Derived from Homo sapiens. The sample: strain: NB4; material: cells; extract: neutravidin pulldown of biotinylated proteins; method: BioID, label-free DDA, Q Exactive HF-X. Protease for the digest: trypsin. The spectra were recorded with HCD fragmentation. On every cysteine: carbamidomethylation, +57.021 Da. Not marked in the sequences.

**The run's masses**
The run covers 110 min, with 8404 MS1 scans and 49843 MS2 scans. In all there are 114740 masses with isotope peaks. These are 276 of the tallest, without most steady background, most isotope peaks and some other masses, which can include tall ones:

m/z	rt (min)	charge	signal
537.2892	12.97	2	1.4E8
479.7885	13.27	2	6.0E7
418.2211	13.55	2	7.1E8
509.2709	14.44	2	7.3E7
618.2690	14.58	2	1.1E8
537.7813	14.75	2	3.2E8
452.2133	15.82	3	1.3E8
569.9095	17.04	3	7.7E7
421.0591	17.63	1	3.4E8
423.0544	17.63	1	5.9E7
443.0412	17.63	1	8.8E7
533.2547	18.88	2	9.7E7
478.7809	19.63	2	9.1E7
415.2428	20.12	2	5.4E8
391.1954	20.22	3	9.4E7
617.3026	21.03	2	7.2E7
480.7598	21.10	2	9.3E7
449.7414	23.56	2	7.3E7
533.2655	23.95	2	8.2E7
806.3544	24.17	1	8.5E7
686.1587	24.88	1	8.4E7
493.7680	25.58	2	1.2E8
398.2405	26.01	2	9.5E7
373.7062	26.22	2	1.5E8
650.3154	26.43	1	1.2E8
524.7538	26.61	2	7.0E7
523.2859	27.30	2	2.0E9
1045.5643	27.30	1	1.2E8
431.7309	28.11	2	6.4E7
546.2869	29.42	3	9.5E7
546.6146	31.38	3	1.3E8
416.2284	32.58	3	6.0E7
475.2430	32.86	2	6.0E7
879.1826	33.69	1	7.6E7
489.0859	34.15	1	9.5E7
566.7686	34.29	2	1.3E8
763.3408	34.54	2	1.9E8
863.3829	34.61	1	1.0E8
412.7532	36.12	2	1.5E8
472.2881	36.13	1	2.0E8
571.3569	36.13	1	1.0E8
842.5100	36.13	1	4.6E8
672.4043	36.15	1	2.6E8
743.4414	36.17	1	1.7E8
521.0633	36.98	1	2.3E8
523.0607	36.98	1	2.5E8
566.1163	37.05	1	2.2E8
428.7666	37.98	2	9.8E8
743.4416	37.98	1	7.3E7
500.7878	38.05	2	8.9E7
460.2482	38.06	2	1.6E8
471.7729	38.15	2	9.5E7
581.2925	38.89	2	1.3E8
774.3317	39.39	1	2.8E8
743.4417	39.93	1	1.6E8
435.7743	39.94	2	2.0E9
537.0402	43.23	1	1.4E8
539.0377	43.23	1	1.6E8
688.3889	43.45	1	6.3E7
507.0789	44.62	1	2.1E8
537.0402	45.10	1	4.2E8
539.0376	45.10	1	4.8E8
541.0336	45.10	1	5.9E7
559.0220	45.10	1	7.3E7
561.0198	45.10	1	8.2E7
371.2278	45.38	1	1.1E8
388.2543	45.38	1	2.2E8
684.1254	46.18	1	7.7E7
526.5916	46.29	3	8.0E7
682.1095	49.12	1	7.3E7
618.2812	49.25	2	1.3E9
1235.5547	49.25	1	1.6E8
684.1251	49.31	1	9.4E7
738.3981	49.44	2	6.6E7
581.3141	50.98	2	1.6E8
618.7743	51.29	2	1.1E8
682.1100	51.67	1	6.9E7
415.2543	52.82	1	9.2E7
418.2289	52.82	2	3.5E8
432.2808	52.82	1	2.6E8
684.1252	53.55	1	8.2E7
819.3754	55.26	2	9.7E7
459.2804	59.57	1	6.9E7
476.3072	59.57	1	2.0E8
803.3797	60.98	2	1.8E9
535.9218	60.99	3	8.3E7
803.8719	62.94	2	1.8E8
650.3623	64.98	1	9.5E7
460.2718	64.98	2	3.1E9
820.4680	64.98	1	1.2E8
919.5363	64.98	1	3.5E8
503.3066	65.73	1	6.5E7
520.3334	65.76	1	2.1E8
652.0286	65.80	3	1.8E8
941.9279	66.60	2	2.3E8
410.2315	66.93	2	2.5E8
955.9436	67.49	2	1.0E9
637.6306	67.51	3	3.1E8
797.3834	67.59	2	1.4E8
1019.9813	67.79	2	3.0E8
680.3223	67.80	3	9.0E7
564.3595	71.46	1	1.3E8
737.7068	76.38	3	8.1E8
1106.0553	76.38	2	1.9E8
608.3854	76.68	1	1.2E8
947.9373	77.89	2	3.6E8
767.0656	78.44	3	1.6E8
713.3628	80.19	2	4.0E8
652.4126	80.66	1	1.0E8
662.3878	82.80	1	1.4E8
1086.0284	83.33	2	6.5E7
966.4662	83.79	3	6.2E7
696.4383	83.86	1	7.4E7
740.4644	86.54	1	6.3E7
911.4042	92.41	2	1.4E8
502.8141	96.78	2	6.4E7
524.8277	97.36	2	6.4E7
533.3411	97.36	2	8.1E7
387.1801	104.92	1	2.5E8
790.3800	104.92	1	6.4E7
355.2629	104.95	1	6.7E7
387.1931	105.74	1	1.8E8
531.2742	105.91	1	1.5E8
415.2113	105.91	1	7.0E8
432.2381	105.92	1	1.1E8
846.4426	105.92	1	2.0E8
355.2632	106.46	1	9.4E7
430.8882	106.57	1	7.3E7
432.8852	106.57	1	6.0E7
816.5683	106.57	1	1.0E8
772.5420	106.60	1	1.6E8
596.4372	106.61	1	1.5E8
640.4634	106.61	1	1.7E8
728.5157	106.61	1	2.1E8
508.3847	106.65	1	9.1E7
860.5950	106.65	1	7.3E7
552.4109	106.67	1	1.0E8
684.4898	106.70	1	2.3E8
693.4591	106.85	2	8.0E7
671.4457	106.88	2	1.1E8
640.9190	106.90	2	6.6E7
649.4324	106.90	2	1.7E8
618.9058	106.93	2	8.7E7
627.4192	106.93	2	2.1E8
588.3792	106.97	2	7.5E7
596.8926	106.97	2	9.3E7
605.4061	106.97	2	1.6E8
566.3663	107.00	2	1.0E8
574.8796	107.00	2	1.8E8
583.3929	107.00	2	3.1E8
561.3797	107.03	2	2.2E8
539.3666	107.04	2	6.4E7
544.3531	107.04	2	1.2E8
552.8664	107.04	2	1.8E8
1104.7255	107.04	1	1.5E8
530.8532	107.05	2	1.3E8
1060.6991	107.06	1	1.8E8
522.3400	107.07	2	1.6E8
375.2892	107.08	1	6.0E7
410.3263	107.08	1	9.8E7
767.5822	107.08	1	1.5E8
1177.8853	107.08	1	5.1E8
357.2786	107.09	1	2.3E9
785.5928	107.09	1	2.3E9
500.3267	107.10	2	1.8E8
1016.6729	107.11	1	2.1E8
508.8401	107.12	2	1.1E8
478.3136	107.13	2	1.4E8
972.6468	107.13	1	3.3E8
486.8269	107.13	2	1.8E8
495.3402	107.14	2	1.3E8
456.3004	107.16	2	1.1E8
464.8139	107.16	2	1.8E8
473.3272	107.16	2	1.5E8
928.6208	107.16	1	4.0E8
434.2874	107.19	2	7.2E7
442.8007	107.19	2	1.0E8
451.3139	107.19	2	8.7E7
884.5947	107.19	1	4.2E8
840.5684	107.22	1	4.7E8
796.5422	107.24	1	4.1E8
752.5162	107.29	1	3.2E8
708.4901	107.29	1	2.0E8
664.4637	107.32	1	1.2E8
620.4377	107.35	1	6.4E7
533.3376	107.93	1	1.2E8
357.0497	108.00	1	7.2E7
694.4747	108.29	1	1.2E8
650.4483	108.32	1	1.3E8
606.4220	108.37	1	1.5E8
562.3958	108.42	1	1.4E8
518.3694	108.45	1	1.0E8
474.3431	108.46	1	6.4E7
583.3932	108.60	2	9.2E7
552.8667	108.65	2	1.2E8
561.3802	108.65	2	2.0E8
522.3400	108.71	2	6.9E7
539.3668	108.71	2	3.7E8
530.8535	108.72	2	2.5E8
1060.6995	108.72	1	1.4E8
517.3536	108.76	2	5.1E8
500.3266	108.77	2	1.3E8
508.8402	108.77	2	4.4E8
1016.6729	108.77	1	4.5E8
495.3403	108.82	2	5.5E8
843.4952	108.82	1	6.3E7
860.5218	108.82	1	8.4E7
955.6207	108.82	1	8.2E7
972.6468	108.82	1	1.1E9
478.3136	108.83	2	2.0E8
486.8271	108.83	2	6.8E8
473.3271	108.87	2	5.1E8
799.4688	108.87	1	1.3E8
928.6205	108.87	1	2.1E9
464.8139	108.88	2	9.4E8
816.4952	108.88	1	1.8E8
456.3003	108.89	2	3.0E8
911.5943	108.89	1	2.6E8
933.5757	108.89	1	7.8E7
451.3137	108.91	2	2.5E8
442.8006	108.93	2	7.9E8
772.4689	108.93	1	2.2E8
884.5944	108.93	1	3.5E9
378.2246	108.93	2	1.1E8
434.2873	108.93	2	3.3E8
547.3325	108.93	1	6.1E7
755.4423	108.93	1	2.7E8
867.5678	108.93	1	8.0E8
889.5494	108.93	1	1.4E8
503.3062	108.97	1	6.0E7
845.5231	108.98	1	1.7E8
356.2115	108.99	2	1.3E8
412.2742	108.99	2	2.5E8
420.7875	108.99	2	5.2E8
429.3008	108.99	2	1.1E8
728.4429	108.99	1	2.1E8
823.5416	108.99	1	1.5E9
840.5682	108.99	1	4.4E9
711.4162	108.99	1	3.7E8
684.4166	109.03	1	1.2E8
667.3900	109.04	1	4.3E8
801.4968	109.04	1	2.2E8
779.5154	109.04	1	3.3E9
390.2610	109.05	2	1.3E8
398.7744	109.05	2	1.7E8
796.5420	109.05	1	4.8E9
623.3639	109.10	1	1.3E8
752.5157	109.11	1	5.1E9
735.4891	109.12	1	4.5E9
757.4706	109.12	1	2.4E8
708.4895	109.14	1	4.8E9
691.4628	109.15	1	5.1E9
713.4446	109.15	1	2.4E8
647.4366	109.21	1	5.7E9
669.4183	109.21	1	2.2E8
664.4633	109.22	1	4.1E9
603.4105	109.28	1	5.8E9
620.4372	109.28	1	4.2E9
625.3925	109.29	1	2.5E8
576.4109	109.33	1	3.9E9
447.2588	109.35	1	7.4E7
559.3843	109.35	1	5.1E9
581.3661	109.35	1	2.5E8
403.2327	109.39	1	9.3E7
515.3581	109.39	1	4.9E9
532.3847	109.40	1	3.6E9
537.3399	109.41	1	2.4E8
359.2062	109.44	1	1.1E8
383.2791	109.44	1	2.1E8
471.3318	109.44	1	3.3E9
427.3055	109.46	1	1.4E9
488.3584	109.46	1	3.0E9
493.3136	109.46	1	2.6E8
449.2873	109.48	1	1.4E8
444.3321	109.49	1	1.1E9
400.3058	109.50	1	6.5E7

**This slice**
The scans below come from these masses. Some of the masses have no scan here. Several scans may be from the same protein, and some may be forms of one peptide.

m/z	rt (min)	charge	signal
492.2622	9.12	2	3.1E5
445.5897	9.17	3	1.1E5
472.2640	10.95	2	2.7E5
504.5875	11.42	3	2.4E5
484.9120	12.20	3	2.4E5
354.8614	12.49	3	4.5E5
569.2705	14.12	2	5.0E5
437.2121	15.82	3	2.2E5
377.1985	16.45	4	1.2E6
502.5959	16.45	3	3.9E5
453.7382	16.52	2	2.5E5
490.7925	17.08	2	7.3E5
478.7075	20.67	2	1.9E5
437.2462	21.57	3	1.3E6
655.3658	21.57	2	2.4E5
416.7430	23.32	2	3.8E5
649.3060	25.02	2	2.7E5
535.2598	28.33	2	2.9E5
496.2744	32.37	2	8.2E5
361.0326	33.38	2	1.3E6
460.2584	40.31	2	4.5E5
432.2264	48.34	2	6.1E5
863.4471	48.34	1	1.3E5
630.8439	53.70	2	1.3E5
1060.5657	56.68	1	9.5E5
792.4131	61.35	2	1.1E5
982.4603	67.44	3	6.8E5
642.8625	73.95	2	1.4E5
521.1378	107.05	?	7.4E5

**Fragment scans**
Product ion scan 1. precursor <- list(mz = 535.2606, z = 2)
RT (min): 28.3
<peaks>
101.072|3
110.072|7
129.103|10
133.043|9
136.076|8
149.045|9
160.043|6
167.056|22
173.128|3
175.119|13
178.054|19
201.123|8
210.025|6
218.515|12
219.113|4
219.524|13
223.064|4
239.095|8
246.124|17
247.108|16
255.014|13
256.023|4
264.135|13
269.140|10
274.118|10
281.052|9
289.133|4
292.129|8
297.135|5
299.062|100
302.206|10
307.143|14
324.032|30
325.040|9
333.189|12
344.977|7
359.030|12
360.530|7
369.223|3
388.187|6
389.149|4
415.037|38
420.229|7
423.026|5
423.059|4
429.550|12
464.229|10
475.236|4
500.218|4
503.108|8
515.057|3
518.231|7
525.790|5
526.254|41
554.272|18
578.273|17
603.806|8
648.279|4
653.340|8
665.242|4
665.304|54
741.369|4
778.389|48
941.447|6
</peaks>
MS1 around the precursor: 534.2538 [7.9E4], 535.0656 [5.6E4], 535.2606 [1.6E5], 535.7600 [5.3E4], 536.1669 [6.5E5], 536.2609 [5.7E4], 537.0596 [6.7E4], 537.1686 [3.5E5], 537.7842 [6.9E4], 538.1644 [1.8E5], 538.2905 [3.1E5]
Proposed peptides:
* QYLSNMGTR | very strong, 99%
From: Interferon regulatory factor 2 (IRF2, P14316)
Labelled peaks: {"101.072": "a1", "136.076": "immonium Y", "175.119": "y1", "264.135": "a2", "274.118": "b2-H2O", "292.129": "b2", "333.189": "y3", "388.187": "b3-NH3", "464.229": "y4", "526.254": "prec-H2O^2+", "578.273": "y5", "648.279": "y6-NH3", "665.304": "y6", "778.389": "y7", "941.447": "y8"}

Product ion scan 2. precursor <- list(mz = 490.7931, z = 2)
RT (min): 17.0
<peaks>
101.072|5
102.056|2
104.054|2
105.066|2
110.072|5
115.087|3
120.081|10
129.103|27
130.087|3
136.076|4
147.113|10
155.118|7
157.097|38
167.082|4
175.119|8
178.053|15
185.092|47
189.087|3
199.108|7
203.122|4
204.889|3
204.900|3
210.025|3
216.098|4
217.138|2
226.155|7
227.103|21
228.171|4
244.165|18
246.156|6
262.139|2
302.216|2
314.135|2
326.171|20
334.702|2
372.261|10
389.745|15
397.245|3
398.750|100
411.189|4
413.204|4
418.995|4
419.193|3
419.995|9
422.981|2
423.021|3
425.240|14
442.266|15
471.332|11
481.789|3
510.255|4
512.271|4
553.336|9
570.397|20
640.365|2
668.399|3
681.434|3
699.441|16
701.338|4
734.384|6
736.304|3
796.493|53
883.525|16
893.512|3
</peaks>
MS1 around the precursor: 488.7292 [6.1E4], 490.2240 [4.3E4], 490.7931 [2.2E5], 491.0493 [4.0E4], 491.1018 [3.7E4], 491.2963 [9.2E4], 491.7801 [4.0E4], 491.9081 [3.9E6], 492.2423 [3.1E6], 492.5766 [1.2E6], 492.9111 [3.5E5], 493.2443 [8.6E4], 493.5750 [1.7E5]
Proposed peptides:
* PSPEVVKPK | very strong, 99%
From: Probable JmjC domain-containing histone demethylation protein 2C (JMJD1C, Q15652)
Labelled peaks: {"102.056": "immonium E", "129.103": "y1-H2O", "130.087": "y1-NH3", "147.113": "y1", "157.097": "a2", "167.082": "b2-H2O", "185.092": "b2", "199.108": "PE-CO internal", "226.155": "y2-H2O", "227.103": "PE internal", "228.171": "VK internal", "244.165": "y2", "314.135": "SPE internal", "326.171": "PEV internal", "372.261": "y3", "389.745": "y7-H2O^2+", "398.750": "y7^2+", "411.189": "b4", "413.204": "SPEV internal", "425.240": "PEVV internal", "442.266": "y8^2+", "471.332": "y4", "481.789": "prec-H2O^2+", "510.255": "b5", "553.336": "PEVVK internal", "570.397": "y5", "681.434": "y6-H2O", "699.441": "y6", "796.493": "y7", "883.525": "y8"}

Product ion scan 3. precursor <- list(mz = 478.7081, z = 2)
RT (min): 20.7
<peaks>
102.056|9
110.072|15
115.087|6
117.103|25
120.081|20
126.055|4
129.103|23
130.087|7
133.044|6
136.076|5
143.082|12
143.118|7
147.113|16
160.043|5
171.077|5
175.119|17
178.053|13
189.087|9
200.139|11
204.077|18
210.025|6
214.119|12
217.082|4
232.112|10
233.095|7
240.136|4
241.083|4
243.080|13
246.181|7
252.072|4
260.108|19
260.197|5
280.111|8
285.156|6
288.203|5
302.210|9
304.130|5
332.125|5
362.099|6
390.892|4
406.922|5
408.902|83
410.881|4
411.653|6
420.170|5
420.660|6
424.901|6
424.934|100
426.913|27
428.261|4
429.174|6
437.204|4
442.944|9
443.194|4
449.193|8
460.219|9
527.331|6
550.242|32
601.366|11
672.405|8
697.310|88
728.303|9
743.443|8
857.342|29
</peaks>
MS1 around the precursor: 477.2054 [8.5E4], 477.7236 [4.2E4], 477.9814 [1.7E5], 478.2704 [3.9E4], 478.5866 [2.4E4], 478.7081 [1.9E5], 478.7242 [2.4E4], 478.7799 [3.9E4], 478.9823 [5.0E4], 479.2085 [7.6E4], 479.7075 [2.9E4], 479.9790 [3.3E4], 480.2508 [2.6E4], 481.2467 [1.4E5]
Proposed peptides:
* VCFTCNR | very strong, 98%
From: PHD finger protein 12 (PHF12, Q96QT6)
Labelled peaks: {"120.081": "immonium F", "133.044": "immonium C(cam)", "175.119": "y1", "232.112": "a2", "260.108": "b2", "420.170": "y6-H2O^2+", "420.660": "y6-NH3^2+", "429.174": "y6^2+", "449.193": "y3", "550.242": "y4", "697.310": "y5", "857.342": "y6"}

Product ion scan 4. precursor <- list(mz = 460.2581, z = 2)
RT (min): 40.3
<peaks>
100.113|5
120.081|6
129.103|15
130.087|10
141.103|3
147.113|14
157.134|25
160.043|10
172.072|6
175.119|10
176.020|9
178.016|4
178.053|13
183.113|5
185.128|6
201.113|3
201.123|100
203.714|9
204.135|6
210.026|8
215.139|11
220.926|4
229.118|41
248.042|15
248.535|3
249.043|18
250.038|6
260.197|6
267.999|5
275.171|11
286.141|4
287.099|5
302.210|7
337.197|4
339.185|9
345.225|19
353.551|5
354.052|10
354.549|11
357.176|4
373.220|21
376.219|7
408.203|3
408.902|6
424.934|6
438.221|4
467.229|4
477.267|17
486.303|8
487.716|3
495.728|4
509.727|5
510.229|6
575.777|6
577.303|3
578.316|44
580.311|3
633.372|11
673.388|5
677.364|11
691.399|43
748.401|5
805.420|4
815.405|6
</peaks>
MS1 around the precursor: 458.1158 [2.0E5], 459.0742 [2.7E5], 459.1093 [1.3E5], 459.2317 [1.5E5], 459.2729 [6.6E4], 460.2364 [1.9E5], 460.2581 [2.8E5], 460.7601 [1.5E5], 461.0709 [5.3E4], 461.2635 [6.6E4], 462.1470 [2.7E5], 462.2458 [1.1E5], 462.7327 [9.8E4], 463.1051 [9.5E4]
Proposed peptides:
* DLLTTTAGK | very strong, 99%
From: Probable JmjC domain-containing histone demethylation protein 2C (JMJD1C, Q15652)
Labelled peaks: {"129.103": "y1-H2O", "130.087": "y1-NH3", "147.113": "y1", "201.123": "a2", "204.135": "y2", "215.139": "LT internal", "229.118": "b2", "275.171": "y3", "337.197": "y7-H2O^2+", "376.219": "y4", "477.267": "y5", "578.316": "y6", "673.388": "y7-H2O", "691.399": "y7"}
Apparently also in the isolation window: NGDFLPTR/2 at m/z 460.24, with b2 172.072, y1 175.119, b3 287.099, y3 373.220, y4 486.303, y5 633.372, y6 748.401, y7 805.420

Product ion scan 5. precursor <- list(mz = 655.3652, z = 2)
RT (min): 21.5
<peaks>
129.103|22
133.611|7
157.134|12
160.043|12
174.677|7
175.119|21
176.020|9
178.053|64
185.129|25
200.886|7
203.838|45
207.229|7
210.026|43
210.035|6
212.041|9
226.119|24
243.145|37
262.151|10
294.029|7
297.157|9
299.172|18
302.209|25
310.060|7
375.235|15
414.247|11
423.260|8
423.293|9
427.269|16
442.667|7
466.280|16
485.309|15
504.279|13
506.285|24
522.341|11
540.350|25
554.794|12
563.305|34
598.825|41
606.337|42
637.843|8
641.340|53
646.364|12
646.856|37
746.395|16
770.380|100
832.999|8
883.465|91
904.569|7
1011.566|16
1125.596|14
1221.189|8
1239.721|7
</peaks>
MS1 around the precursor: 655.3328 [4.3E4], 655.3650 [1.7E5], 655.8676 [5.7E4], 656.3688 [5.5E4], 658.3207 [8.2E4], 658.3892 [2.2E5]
Proposed peptides:
* LANKIEHELSR | very strong, 99%
From: Probable JmjC domain-containing histone demethylation protein 2C (JMJD1C, Q15652)
Labelled peaks: {"157.134": "a2", "175.119": "y1", "185.129": "b2", "243.145": "NK internal", "262.151": "y2", "299.172": "b3", "375.235": "y3", "427.269": "b4", "504.279": "y4", "506.285": "y8^2+", "522.341": "b5-H2O", "540.350": "b5", "554.794": "y9-NH3^2+", "563.305": "y9^2+", "598.825": "y10^2+", "641.340": "y5", "646.364": "prec-H2O^2+", "646.856": "prec-NH3^2+", "770.380": "y6", "883.465": "y7", "1011.566": "y8", "1125.596": "y9"}

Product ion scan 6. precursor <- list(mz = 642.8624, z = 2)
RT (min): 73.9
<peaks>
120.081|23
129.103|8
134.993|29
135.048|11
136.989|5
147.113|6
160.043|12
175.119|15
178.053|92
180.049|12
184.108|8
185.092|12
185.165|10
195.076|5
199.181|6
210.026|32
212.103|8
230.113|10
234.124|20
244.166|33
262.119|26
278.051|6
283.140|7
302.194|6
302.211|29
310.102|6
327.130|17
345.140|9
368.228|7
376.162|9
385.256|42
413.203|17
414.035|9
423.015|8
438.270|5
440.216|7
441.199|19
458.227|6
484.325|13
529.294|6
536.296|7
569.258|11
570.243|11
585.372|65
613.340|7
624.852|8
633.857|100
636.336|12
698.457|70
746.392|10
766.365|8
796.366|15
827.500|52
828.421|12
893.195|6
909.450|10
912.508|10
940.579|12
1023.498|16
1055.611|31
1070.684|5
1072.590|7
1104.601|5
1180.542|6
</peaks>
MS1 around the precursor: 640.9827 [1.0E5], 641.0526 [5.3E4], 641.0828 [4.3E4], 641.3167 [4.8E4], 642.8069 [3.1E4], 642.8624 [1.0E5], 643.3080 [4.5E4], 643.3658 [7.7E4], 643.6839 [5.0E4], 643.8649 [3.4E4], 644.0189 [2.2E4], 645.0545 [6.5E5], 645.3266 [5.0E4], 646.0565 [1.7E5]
Proposed peptides:
* QTDLEITVPIR | very strong, 99%
From: Phosphoinositide 3-kinase adapter protein 1 (PIK3AP1, Q6ZUJ8)
Labelled peaks: {"175.119": "y1", "212.103": "b2-H2O", "230.113": "b2", "327.130": "b3-H2O", "345.140": "b3", "368.228": "y3-NH3", "385.256": "y3", "440.216": "b4-H2O", "441.199": "b4-NH3", "458.227": "b4", "484.325": "y4", "569.258": "b5-H2O", "570.243": "b5-NH3", "585.372": "y5", "633.857": "prec-H2O^2+", "698.457": "y6", "827.500": "y7", "940.579": "y8", "1055.611": "y9"}

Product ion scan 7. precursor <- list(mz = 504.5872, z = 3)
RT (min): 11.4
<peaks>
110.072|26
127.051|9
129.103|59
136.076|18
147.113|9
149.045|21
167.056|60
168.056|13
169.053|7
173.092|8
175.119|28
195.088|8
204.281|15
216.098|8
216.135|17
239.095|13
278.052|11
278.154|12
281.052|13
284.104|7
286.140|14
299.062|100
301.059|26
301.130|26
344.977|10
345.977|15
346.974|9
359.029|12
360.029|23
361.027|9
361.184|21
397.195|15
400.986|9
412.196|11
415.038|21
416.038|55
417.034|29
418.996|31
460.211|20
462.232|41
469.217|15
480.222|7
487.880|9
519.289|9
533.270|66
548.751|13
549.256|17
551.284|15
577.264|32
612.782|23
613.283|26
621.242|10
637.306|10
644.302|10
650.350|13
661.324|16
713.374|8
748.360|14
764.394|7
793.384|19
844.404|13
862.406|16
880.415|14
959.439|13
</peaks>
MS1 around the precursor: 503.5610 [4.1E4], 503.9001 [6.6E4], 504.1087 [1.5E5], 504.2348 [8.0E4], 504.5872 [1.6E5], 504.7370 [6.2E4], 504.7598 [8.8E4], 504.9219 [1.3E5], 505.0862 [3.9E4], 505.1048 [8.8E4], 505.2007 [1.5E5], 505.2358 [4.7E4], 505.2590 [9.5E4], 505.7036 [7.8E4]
Proposed peptides:
* SKATYVNSQATGER | very strong, 99%
From: Probable JmjC domain-containing histone demethylation protein 2C (JMJD1C, Q15652)
Labelled peaks: {"136.076": "immonium Y", "175.119": "y1", "216.135": "b2", "361.184": "y3", "462.232": "y4", "533.270": "y5", "551.284": "b5", "644.302": "y6-NH3", "650.350": "b6", "661.324": "y6", "748.360": "y7", "764.394": "b7", "862.406": "y8"}

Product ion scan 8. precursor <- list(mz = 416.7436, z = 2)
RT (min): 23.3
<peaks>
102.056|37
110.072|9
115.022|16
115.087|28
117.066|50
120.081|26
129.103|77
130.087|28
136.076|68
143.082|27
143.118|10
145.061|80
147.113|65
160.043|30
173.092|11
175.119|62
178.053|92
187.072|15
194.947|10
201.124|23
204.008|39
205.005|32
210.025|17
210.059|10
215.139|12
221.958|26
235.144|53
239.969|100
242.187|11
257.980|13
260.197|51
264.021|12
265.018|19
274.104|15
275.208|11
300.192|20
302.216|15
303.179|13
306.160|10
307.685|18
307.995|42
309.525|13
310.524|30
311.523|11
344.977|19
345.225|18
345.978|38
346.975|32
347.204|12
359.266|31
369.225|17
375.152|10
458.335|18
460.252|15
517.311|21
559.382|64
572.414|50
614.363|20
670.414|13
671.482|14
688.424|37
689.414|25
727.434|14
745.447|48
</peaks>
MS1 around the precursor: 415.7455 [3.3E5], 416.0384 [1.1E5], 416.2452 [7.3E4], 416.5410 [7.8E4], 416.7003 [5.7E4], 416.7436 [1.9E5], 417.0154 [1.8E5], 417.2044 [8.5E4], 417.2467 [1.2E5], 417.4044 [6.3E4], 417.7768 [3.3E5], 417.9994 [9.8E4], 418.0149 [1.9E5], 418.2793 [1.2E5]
Proposed peptides:
* SGETVVLK | very strong, 99%
From: Probable JmjC domain-containing histone demethylation protein 2C (JMJD1C, Q15652)
Labelled peaks: {"102.056": "immonium E", "117.066": "a2", "129.103": "y1-H2O", "130.087": "y1-NH3", "145.061": "b2", "147.113": "y1", "242.187": "y2-H2O", "260.197": "y2", "274.104": "b3", "300.192": "TVV internal", "359.266": "y3", "375.152": "b4", "458.335": "y4", "559.382": "y5", "670.414": "y6-H2O", "688.424": "y6", "727.434": "y7-H2O", "745.447": "y7"}

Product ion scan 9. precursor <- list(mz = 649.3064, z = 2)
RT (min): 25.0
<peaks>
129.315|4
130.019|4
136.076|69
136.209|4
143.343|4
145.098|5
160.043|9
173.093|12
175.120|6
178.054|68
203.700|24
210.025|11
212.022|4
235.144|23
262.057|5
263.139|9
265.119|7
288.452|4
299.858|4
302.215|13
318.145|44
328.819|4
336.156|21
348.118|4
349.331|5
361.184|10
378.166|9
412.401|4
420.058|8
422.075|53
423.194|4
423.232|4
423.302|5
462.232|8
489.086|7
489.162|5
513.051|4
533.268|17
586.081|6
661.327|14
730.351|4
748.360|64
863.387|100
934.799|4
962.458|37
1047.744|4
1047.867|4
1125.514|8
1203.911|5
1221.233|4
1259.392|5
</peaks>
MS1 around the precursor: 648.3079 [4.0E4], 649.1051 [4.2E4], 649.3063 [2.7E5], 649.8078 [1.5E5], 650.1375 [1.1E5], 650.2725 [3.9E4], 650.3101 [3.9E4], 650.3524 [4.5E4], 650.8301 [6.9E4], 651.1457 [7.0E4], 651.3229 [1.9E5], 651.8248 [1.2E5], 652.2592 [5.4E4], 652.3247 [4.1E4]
Compared with scan 7, this peptide measures about 214.14 Da lighter. Recurring here: that scan's y1, y3, y4, y5, y6 and y7.
Proposed peptides:
* ATYVN[+0.9840]SQATGER | very strong, 99%
From: Probable JmjC domain-containing histone demethylation protein 2C (JMJD1C, Q15652)
Labelled peaks: {"136.076": "immonium Y", "145.098": "a2", "173.093": "b2", "175.120": "y1", "235.144": "YV-CO internal", "263.139": "YV internal", "265.119": "TY internal", "318.145": "b3-H2O", "336.156": "b3", "361.184": "y3", "378.166": "YVN[+0.9840] internal", "423.194": "y8-H2O^2+", "462.232": "y4", "533.268": "y5", "661.327": "y6", "730.351": "y7-H2O", "748.360": "y7", "863.387": "y8", "962.458": "y9", "1125.514": "y10"}

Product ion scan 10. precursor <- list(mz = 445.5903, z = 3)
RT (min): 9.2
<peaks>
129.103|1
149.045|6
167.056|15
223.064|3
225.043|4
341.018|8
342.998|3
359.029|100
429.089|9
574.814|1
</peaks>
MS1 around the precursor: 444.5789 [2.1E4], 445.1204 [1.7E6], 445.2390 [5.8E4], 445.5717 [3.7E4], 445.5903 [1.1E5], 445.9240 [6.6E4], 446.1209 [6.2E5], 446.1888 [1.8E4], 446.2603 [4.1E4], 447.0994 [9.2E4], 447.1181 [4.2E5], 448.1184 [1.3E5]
Proposed peptides:
* QGQPAVVSGVHKK | weak, 60%
From: Probable JmjC domain-containing histone demethylation protein 2C (JMJD1C, Q15652), if the peptide is right
Labelled peaks: {"129.103": "y1-H2O"}

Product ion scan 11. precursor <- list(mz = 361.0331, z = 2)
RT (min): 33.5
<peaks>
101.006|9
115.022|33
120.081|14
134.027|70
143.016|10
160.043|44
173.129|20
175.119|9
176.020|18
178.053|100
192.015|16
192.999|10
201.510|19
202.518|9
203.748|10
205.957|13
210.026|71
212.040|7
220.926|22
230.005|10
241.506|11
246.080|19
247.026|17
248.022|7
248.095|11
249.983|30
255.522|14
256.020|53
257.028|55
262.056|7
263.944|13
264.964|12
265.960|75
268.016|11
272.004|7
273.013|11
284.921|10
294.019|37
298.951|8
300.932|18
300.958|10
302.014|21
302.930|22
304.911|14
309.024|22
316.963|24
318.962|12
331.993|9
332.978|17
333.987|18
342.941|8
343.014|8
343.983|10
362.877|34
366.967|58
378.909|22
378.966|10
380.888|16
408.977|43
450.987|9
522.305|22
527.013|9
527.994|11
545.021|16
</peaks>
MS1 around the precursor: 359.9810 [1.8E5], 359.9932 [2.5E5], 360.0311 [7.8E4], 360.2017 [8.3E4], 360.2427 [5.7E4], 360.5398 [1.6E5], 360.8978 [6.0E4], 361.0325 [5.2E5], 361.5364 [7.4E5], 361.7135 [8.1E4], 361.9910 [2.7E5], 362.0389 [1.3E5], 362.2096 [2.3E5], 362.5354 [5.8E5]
Proposed peptides: unknown

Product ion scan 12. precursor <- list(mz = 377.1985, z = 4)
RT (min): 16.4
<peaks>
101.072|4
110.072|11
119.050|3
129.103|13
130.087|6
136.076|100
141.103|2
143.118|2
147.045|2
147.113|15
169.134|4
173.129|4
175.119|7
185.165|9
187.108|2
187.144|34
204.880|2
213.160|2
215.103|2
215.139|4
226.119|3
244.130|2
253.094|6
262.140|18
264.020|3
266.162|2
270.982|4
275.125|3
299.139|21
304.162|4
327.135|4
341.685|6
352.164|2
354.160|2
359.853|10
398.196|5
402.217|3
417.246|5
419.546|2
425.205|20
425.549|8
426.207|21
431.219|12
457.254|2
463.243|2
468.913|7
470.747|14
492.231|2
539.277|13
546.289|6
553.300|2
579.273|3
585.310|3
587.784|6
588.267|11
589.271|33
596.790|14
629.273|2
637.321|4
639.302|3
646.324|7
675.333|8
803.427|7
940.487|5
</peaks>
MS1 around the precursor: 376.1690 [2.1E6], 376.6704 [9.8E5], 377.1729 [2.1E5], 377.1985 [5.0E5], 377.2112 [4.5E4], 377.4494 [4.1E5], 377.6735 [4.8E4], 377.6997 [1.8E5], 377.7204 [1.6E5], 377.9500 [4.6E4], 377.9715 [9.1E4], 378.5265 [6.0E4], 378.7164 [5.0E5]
Proposed peptides:
* TLVDHHKEELER | very strong, 99%
From: Probable JmjC domain-containing histone demethylation protein 2C (JMJD1C, Q15652)
Labelled peaks: {"110.072": "immonium H", "175.119": "y1", "187.144": "a2", "215.139": "b2", "304.162": "y2", "352.164": "VDH internal", "359.853": "y8^3+", "398.196": "y9^3+", "402.217": "y6^2+", "417.246": "y3", "431.219": "y10^3+", "468.913": "y11^3+", "470.747": "y7^2+", "539.277": "y8^2+", "546.289": "y4", "587.784": "y9-H2O^2+", "596.790": "y9^2+", "637.321": "y10-H2O^2+", "646.324": "y10^2+", "675.333": "y5", "803.427": "y6", "940.487": "y7"}

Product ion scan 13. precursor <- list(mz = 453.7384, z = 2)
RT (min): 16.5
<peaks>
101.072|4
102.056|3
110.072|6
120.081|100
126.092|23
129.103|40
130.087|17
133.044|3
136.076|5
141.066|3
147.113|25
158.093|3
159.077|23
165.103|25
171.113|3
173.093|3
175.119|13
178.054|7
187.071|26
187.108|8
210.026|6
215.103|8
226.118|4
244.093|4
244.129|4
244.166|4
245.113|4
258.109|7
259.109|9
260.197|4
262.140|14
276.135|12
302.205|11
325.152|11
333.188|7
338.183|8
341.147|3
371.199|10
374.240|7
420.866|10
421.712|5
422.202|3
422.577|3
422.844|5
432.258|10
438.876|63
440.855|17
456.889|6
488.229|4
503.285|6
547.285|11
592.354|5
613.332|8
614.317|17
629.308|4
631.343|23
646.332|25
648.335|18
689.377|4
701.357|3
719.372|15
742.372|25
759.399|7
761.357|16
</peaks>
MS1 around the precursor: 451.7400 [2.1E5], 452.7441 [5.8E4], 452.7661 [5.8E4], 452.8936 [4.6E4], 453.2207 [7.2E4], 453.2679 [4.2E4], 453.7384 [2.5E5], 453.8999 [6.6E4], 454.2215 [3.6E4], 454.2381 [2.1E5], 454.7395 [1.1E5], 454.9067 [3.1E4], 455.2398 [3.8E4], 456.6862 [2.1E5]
Proposed peptides:
* FQQENLK | very strong, 99%
From: Phosphoinositide 3-kinase adapter protein 1 (PIK3AP1, Q6ZUJ8)
Labelled peaks: {"101.072": "immonium Q", "102.056": "immonium E", "120.081": "immonium F", "129.103": "y1-H2O", "130.087": "y1-NH3", "147.113": "y1", "259.109": "b2-NH3", "260.197": "y2", "276.135": "b2", "371.199": "y6-H2O^2+", "374.240": "y3", "503.285": "y4", "613.332": "y5-H2O", "614.317": "y5-NH3", "631.343": "y5", "742.372": "y6-NH3", "759.399": "y6"}

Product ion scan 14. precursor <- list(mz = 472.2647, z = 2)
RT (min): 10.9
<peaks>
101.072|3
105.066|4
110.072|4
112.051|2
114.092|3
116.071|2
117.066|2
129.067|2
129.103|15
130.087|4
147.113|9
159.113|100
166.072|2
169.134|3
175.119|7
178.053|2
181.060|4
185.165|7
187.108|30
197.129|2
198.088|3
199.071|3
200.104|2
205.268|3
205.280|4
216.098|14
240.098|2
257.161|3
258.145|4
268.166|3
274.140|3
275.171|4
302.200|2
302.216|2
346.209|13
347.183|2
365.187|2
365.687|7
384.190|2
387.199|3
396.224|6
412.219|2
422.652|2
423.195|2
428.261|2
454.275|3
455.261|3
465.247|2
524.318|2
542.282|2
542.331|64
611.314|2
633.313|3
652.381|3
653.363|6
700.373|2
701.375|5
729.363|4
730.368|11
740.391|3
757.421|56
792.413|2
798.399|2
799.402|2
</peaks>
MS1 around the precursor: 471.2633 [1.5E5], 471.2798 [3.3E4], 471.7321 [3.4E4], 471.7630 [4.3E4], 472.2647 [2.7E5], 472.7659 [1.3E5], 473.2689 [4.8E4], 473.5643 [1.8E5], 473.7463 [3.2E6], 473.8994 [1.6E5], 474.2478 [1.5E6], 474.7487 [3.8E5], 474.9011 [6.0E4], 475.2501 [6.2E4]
Proposed peptides:
* SVSQPVAQK | very strong, 99%
From: Probable JmjC domain-containing histone demethylation protein 2C (JMJD1C, Q15652)
Labelled peaks: {"101.072": "immonium Q", "129.103": "y1-H2O", "130.087": "y1-NH3", "147.113": "y1", "159.113": "a2", "169.134": "PV-CO internal", "187.108": "b2", "197.129": "PV internal", "198.088": "SQ-H2O internal", "200.104": "AQ internal", "216.098": "SQ internal", "257.161": "y2-H2O", "258.145": "y2-NH3", "268.166": "PVA internal", "274.140": "b3", "275.171": "y2", "346.209": "y3", "384.190": "b4-H2O", "396.224": "QPVA internal", "412.219": "VSQP internal", "542.331": "y5", "653.363": "y6-NH3", "740.391": "y7-NH3", "757.421": "y7"}

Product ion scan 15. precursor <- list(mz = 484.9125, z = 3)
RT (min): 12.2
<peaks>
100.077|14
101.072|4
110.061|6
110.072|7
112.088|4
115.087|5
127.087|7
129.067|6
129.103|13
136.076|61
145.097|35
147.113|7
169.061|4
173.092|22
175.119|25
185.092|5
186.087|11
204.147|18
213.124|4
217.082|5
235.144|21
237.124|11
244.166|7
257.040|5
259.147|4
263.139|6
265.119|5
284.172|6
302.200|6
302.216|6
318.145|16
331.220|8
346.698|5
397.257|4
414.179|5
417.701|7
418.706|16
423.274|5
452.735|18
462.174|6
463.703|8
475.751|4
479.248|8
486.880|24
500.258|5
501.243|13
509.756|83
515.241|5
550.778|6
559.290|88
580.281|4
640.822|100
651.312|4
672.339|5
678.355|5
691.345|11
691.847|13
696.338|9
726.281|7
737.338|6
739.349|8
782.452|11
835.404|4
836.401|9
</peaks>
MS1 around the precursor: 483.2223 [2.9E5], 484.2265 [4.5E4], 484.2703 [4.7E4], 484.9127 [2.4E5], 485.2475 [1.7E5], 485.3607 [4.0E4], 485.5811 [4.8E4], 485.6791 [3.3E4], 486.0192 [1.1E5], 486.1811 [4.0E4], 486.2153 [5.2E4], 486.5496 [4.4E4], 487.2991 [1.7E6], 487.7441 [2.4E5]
Proposed peptides:
* ATYVNSQATGERR | very strong, 99%
From: Probable JmjC domain-containing histone demethylation protein 2C (JMJD1C, Q15652)
Labelled peaks: {"101.072": "immonium Q", "112.088": "immonium R-NH3", "136.076": "immonium Y", "145.097": "a2", "173.092": "b2", "175.119": "y1", "235.144": "YV-CO internal", "237.124": "TY-CO internal", "259.147": "y4^2+", "263.139": "YV internal", "265.119": "TY internal", "318.145": "b3-H2O", "331.220": "y2", "452.735": "y8^2+", "500.258": "y4-NH3", "501.243": "y9-NH3^2+", "509.756": "y9^2+", "550.778": "y10-NH3^2+", "559.290": "y10^2+", "640.822": "y11^2+", "672.339": "y6-NH3", "691.345": "y12^2+", "691.847": "y12^2+ isotope", "835.404": "b8"}

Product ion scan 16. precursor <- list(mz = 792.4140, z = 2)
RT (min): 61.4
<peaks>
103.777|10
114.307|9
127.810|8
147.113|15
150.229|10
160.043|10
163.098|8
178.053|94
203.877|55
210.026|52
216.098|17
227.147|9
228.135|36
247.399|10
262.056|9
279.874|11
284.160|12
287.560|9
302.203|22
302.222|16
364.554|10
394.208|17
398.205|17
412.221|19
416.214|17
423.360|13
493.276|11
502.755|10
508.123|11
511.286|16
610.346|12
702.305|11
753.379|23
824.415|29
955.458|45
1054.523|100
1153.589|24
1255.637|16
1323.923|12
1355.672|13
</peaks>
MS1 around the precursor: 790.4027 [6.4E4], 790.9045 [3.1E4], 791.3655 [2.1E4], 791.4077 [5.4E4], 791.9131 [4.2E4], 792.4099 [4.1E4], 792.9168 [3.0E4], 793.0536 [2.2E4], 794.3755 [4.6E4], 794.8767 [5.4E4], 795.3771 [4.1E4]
Proposed peptides: none found

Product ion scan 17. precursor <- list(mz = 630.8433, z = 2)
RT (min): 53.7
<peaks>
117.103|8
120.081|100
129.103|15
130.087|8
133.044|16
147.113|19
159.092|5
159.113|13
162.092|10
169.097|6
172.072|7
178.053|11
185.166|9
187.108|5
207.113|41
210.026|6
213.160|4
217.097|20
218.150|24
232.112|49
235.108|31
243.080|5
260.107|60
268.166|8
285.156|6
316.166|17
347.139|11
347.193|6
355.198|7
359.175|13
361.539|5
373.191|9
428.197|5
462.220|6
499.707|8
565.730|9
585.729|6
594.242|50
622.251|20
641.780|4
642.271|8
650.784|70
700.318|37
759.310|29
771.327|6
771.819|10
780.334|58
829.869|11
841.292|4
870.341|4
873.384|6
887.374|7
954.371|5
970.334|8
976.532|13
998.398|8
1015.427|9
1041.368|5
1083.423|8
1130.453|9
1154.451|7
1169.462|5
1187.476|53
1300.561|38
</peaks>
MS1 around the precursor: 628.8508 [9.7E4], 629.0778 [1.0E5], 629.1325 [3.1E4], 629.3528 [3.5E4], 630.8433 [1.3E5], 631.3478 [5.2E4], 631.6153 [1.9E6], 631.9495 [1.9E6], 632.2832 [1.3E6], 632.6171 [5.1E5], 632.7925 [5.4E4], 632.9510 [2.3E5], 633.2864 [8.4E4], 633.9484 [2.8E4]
Proposed peptides:
* NGLSNSSILLDK | strong, 90%
From: Lysine-specific demethylase 6A (KDM6A, O15550)
Labelled peaks: {"129.103": "y1-H2O", "130.087": "y1-NH3", "147.113": "y1", "172.072": "b2", "285.156": "b3", "976.532": "y9"}
Apparently also in the isolation window: FSVCVLGDQQHCDEAK/3 at m/z 631.61, with y2 218.150, b2 235.108, y3 347.193, y4 462.220, y5 622.251, y6 759.310, y8 1015.427, y9 1130.453, y10 1187.476, y11 1300.561

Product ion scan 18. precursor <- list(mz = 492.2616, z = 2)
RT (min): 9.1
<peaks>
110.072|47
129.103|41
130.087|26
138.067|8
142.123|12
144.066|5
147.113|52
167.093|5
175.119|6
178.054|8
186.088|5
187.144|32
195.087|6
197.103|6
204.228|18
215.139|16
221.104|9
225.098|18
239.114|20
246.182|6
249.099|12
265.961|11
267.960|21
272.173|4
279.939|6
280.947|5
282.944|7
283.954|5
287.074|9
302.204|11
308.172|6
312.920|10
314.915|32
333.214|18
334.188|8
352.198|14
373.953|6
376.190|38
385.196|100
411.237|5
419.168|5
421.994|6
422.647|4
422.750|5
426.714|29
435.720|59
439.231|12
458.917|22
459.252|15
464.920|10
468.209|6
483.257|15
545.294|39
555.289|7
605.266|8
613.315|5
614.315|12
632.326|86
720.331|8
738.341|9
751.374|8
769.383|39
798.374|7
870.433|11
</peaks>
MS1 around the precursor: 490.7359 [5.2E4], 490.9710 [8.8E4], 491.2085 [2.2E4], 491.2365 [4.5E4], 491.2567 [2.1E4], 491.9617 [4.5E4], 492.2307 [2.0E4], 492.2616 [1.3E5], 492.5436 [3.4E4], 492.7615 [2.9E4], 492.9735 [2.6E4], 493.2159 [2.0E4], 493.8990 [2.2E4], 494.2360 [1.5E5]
Proposed peptides:
* ITHSPDSVK | very strong, 99%
From: Probable JmjC domain-containing histone demethylation protein 2C (JMJD1C, Q15652)
Labelled peaks: {"110.072": "immonium H", "129.103": "y1-H2O", "130.087": "y1-NH3", "147.113": "y1", "187.144": "a2", "197.103": "HS-CO internal", "215.139": "b2", "221.104": "TH-H2O internal", "225.098": "HS internal", "239.114": "TH internal", "246.182": "y2", "333.214": "y3", "334.188": "b3-H2O", "352.198": "b3", "376.190": "y7-H2O^2+", "385.196": "y7^2+", "411.237": "a4", "426.714": "y8-H2O^2+", "435.720": "y8^2+", "439.231": "b4", "483.257": "prec-H2O^2+", "545.294": "y5", "614.315": "y6-H2O", "632.326": "y6", "720.331": "b7-H2O", "738.341": "b7", "751.374": "y7-H2O", "769.383": "y7", "870.433": "y8"}

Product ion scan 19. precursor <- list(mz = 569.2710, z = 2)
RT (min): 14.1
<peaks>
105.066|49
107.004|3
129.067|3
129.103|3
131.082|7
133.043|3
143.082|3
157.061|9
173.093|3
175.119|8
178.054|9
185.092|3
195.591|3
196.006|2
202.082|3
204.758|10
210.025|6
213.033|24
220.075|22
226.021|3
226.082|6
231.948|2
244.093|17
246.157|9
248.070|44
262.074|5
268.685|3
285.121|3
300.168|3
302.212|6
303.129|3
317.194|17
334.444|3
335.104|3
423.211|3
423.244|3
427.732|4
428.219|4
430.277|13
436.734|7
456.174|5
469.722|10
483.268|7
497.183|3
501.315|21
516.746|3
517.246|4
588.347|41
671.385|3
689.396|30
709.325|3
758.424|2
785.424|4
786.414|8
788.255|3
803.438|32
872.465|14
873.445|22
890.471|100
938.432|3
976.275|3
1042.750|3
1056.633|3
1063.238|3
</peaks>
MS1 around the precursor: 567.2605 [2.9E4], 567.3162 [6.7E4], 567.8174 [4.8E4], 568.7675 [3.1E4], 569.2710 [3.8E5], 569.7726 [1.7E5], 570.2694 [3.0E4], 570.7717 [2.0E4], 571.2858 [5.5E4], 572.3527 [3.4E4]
Proposed peptides:
* SCSNTSALAAR | very strong, 99%
From: Lysine-specific demethylase 6A (KDM6A, O15550)
Labelled peaks: {"133.043": "immonium C(cam)", "143.082": "AA internal", "175.119": "y1", "202.082": "SN internal", "220.075": "a2", "246.157": "y2", "248.070": "b2", "285.121": "SNT-H2O internal", "300.168": "y3-NH3", "303.129": "SNT internal", "317.194": "y3", "335.104": "b3", "430.277": "y4", "436.734": "y9-H2O^2+", "501.315": "y5", "516.746": "y10-H2O^2+", "517.246": "y10-NH3^2+", "588.347": "y6", "671.385": "y7-H2O", "689.396": "y7", "785.424": "y8-H2O", "786.414": "y8-NH3", "803.438": "y8", "872.465": "y9-H2O", "873.445": "y9-NH3", "890.471": "y9"}

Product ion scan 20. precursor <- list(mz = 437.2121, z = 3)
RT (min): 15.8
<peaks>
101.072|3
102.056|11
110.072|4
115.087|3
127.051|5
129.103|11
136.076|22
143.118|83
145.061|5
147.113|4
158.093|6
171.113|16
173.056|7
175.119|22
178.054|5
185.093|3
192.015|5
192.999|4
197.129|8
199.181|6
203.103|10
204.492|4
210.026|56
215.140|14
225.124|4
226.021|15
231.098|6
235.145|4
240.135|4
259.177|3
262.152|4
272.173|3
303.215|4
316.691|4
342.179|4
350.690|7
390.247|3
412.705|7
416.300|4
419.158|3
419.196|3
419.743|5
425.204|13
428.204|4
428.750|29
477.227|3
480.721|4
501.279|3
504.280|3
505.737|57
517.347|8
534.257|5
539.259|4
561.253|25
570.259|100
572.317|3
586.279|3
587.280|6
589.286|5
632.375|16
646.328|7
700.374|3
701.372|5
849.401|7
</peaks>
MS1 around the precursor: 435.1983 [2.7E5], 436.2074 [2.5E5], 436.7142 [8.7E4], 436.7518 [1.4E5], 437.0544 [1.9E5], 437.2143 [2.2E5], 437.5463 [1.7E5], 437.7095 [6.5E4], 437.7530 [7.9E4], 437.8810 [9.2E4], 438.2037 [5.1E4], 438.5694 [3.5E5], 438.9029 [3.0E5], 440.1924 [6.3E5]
Proposed peptides:
* GLEGERENYSR | very strong, 99%
From: Probable JmjC domain-containing histone demethylation protein 2C (JMJD1C, Q15652)
Labelled peaks: {"102.056": "immonium E", "136.076": "immonium Y", "143.118": "a2", "158.093": "y1-NH3", "171.113": "b2", "175.119": "y1", "262.152": "y2", "412.705": "y6^2+", "477.227": "y7^2+", "505.737": "y8^2+", "539.259": "y4", "561.253": "y9-H2O^2+", "570.259": "y9^2+"}

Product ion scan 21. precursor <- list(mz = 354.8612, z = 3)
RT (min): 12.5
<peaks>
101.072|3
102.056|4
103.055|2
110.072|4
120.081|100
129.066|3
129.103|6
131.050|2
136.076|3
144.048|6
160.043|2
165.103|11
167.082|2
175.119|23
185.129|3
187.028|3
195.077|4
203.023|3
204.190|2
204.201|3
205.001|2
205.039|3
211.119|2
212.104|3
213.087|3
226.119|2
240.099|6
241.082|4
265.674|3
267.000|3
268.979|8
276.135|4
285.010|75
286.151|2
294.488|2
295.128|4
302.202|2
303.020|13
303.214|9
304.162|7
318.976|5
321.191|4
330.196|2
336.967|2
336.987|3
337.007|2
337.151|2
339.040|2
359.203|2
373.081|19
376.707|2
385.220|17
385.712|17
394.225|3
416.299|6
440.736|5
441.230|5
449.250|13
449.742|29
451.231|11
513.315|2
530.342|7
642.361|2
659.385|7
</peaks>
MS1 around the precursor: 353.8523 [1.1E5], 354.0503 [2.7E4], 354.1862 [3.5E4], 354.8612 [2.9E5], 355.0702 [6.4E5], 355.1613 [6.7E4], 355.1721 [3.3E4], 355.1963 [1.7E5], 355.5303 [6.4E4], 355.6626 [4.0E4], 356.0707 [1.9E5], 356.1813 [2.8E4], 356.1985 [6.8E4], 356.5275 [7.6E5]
Against scan 13, this peptide measures about 156.10 Da heavier. The peaks in common include scan 13's b2. Shifted by that mass: scan 13's y1 to 303.214 (y2 here), y2 to 416.299 (y3 here), y3 to 530.342 (y4 here), y4 to 659.385 (y5 here).
Proposed peptides:
* FQQENLKR | very strong, 99%
From: Phosphoinositide 3-kinase adapter protein 1 (PIK3AP1, Q6ZUJ8)
Labelled peaks: {"101.072": "immonium Q", "102.056": "immonium E", "120.081": "immonium F", "175.119": "y1", "265.674": "y4^2+", "276.135": "b2", "303.214": "y2", "321.191": "y5-H2O^2+", "330.196": "y5^2+", "385.220": "y6-H2O^2+", "385.712": "y6-NH3^2+", "394.225": "y6^2+", "416.299": "y3", "449.250": "y7-H2O^2+", "449.742": "y7-NH3^2+", "513.315": "y4-NH3", "530.342": "y4", "642.361": "y5-NH3", "659.385": "y5"}

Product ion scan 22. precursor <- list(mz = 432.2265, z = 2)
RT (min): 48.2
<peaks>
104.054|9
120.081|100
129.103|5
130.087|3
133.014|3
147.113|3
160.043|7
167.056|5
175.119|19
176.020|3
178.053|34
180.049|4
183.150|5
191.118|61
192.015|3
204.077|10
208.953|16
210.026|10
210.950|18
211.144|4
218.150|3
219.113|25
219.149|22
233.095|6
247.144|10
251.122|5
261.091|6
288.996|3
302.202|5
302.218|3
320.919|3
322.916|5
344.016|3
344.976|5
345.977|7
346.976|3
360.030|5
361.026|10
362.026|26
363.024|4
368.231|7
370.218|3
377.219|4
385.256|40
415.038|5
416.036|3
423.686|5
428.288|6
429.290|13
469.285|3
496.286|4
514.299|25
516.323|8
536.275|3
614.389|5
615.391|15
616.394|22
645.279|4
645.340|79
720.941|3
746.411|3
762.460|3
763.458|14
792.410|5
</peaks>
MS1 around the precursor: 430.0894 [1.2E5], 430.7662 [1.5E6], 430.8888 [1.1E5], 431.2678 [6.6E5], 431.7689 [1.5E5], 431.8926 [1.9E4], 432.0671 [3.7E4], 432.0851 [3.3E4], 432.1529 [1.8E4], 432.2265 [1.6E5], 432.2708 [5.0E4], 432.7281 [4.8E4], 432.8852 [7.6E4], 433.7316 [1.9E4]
Proposed peptides:
* AFMEPLR | very strong, 99%
From: Probable JmjC domain-containing histone demethylation protein 2C (JMJD1C, Q15652)
Labelled peaks: {"104.054": "immonium M", "120.081": "immonium F", "175.119": "y1", "183.150": "PL-CO internal", "191.118": "a2", "211.144": "PL internal", "219.113": "b2", "233.095": "ME-CO internal", "261.091": "ME internal", "368.231": "y3-NH3", "385.256": "y3", "496.286": "y4-H2O", "514.299": "y4", "645.340": "y5", "792.410": "y6"}

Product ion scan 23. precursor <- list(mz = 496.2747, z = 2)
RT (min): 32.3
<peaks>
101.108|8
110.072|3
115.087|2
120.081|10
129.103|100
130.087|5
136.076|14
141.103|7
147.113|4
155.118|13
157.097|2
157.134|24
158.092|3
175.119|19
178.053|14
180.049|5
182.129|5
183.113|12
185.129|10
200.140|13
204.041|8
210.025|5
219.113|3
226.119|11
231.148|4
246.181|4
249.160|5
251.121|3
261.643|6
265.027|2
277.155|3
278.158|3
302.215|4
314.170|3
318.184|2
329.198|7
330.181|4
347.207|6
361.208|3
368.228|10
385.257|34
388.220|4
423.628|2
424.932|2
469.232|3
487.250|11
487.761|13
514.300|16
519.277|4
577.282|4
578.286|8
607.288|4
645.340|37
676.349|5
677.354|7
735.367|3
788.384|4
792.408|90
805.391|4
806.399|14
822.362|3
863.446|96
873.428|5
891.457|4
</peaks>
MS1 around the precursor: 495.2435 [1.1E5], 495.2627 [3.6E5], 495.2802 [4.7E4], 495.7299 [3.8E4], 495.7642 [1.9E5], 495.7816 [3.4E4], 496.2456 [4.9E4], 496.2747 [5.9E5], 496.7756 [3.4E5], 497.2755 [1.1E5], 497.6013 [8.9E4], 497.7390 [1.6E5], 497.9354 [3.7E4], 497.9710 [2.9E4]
Against scan 22, the neutral mass is about 128.10 Da heavier. Shared peaks include that scan's y1, y3, y4, y5 and y6. Shifted by that mass: that scan's b2 to 347.207 (b3 here).
Proposed peptides:
* KAFMEPLR | very strong, 99%
From: Probable JmjC domain-containing histone demethylation protein 2C (JMJD1C, Q15652)
Labelled peaks: {"101.108": "a1", "120.081": "immonium F", "158.092": "y1-NH3", "175.119": "y1", "182.129": "b2-H2O", "183.113": "b2-NH3", "200.140": "b2", "219.113": "AF internal", "314.170": "y5-H2O^2+", "329.198": "b3-H2O", "330.181": "b3-NH3", "347.207": "b3", "368.228": "y3-NH3", "385.257": "y3", "487.761": "prec-NH3^2+", "514.300": "y4", "607.288": "b5", "645.340": "y5", "792.408": "y6", "863.446": "y7"}
Apparently also in the isolation window: ALEVSEDVK/2 at m/z 495.26, with y1 147.113, b2 185.129, y2 246.181, y3 361.208, y5 577.282, y6 676.349, y7 805.391

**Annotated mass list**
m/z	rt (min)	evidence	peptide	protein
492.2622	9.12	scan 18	ITHSPDSVK	JMJD1C
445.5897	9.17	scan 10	QGQPAVVSGVHKK (uncertain)	JMJD1C, if the peptide is right
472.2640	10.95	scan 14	SVSQPVAQK	JMJD1C
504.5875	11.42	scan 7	SKATYVNSQATGER	JMJD1C
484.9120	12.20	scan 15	ATYVNSQATGERR	JMJD1C
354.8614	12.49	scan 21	FQQENLKR	PIK3AP1
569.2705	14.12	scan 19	SCSNTSALAAR	KDM6A
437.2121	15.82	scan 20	GLEGERENYSR	JMJD1C
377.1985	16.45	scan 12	TLVDHHKEELER	JMJD1C
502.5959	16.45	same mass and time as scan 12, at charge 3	TLVDHHKEELER	JMJD1C
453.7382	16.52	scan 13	FQQENLK	PIK3AP1
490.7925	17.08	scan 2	PSPEVVKPK	JMJD1C
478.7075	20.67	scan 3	VCFTCNR	PHF12
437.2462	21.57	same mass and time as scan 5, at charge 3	LANKIEHELSR	JMJD1C
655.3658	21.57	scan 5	LANKIEHELSR	JMJD1C
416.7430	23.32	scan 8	SGETVVLK	JMJD1C
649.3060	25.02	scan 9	ATYVN[+0.9840]SQATGER	JMJD1C
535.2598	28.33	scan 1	QYLSNMGTR	IRF2
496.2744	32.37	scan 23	KAFMEPLR	JMJD1C
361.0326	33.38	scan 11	unknown	-
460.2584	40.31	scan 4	DLLTTTAGK	JMJD1C
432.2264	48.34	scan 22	AFMEPLR	JMJD1C
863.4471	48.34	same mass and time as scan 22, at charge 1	AFMEPLR	JMJD1C
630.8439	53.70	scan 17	NGLSNSSILLDK	KDM6A
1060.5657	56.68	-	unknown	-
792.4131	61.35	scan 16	unknown	-
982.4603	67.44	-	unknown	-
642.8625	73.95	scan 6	QTDLEITVPIR	PIK3AP1
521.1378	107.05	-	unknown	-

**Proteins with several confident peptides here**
- Scans 2, 4, 5, 7, 8, 9, 12, 14, 15, 18, 20, 22 and 23: 13 peptides of Probable JmjC domain-containing histone demethylation protein 2C (JMJD1C, Q15652). These scans cover residues 640-683, 949-968, 1041-1051, 1437-1445, 2068-2076 and 2253-2260 of its 2540 residues. Scan 10 may belong here too.
- Scans 6, 13 and 21: 3 peptides of Phosphoinositide 3-kinase adapter protein 1 (PIK3AP1, Q6ZUJ8). These scans cover residues 645-652 and 670-680 of its 805 residues.
- Scans 17 and 19: 2 peptides of Lysine-specific demethylase 6A (KDM6A, O15550). These scans cover residues 383-393 and 906-917 of its 1401 residues.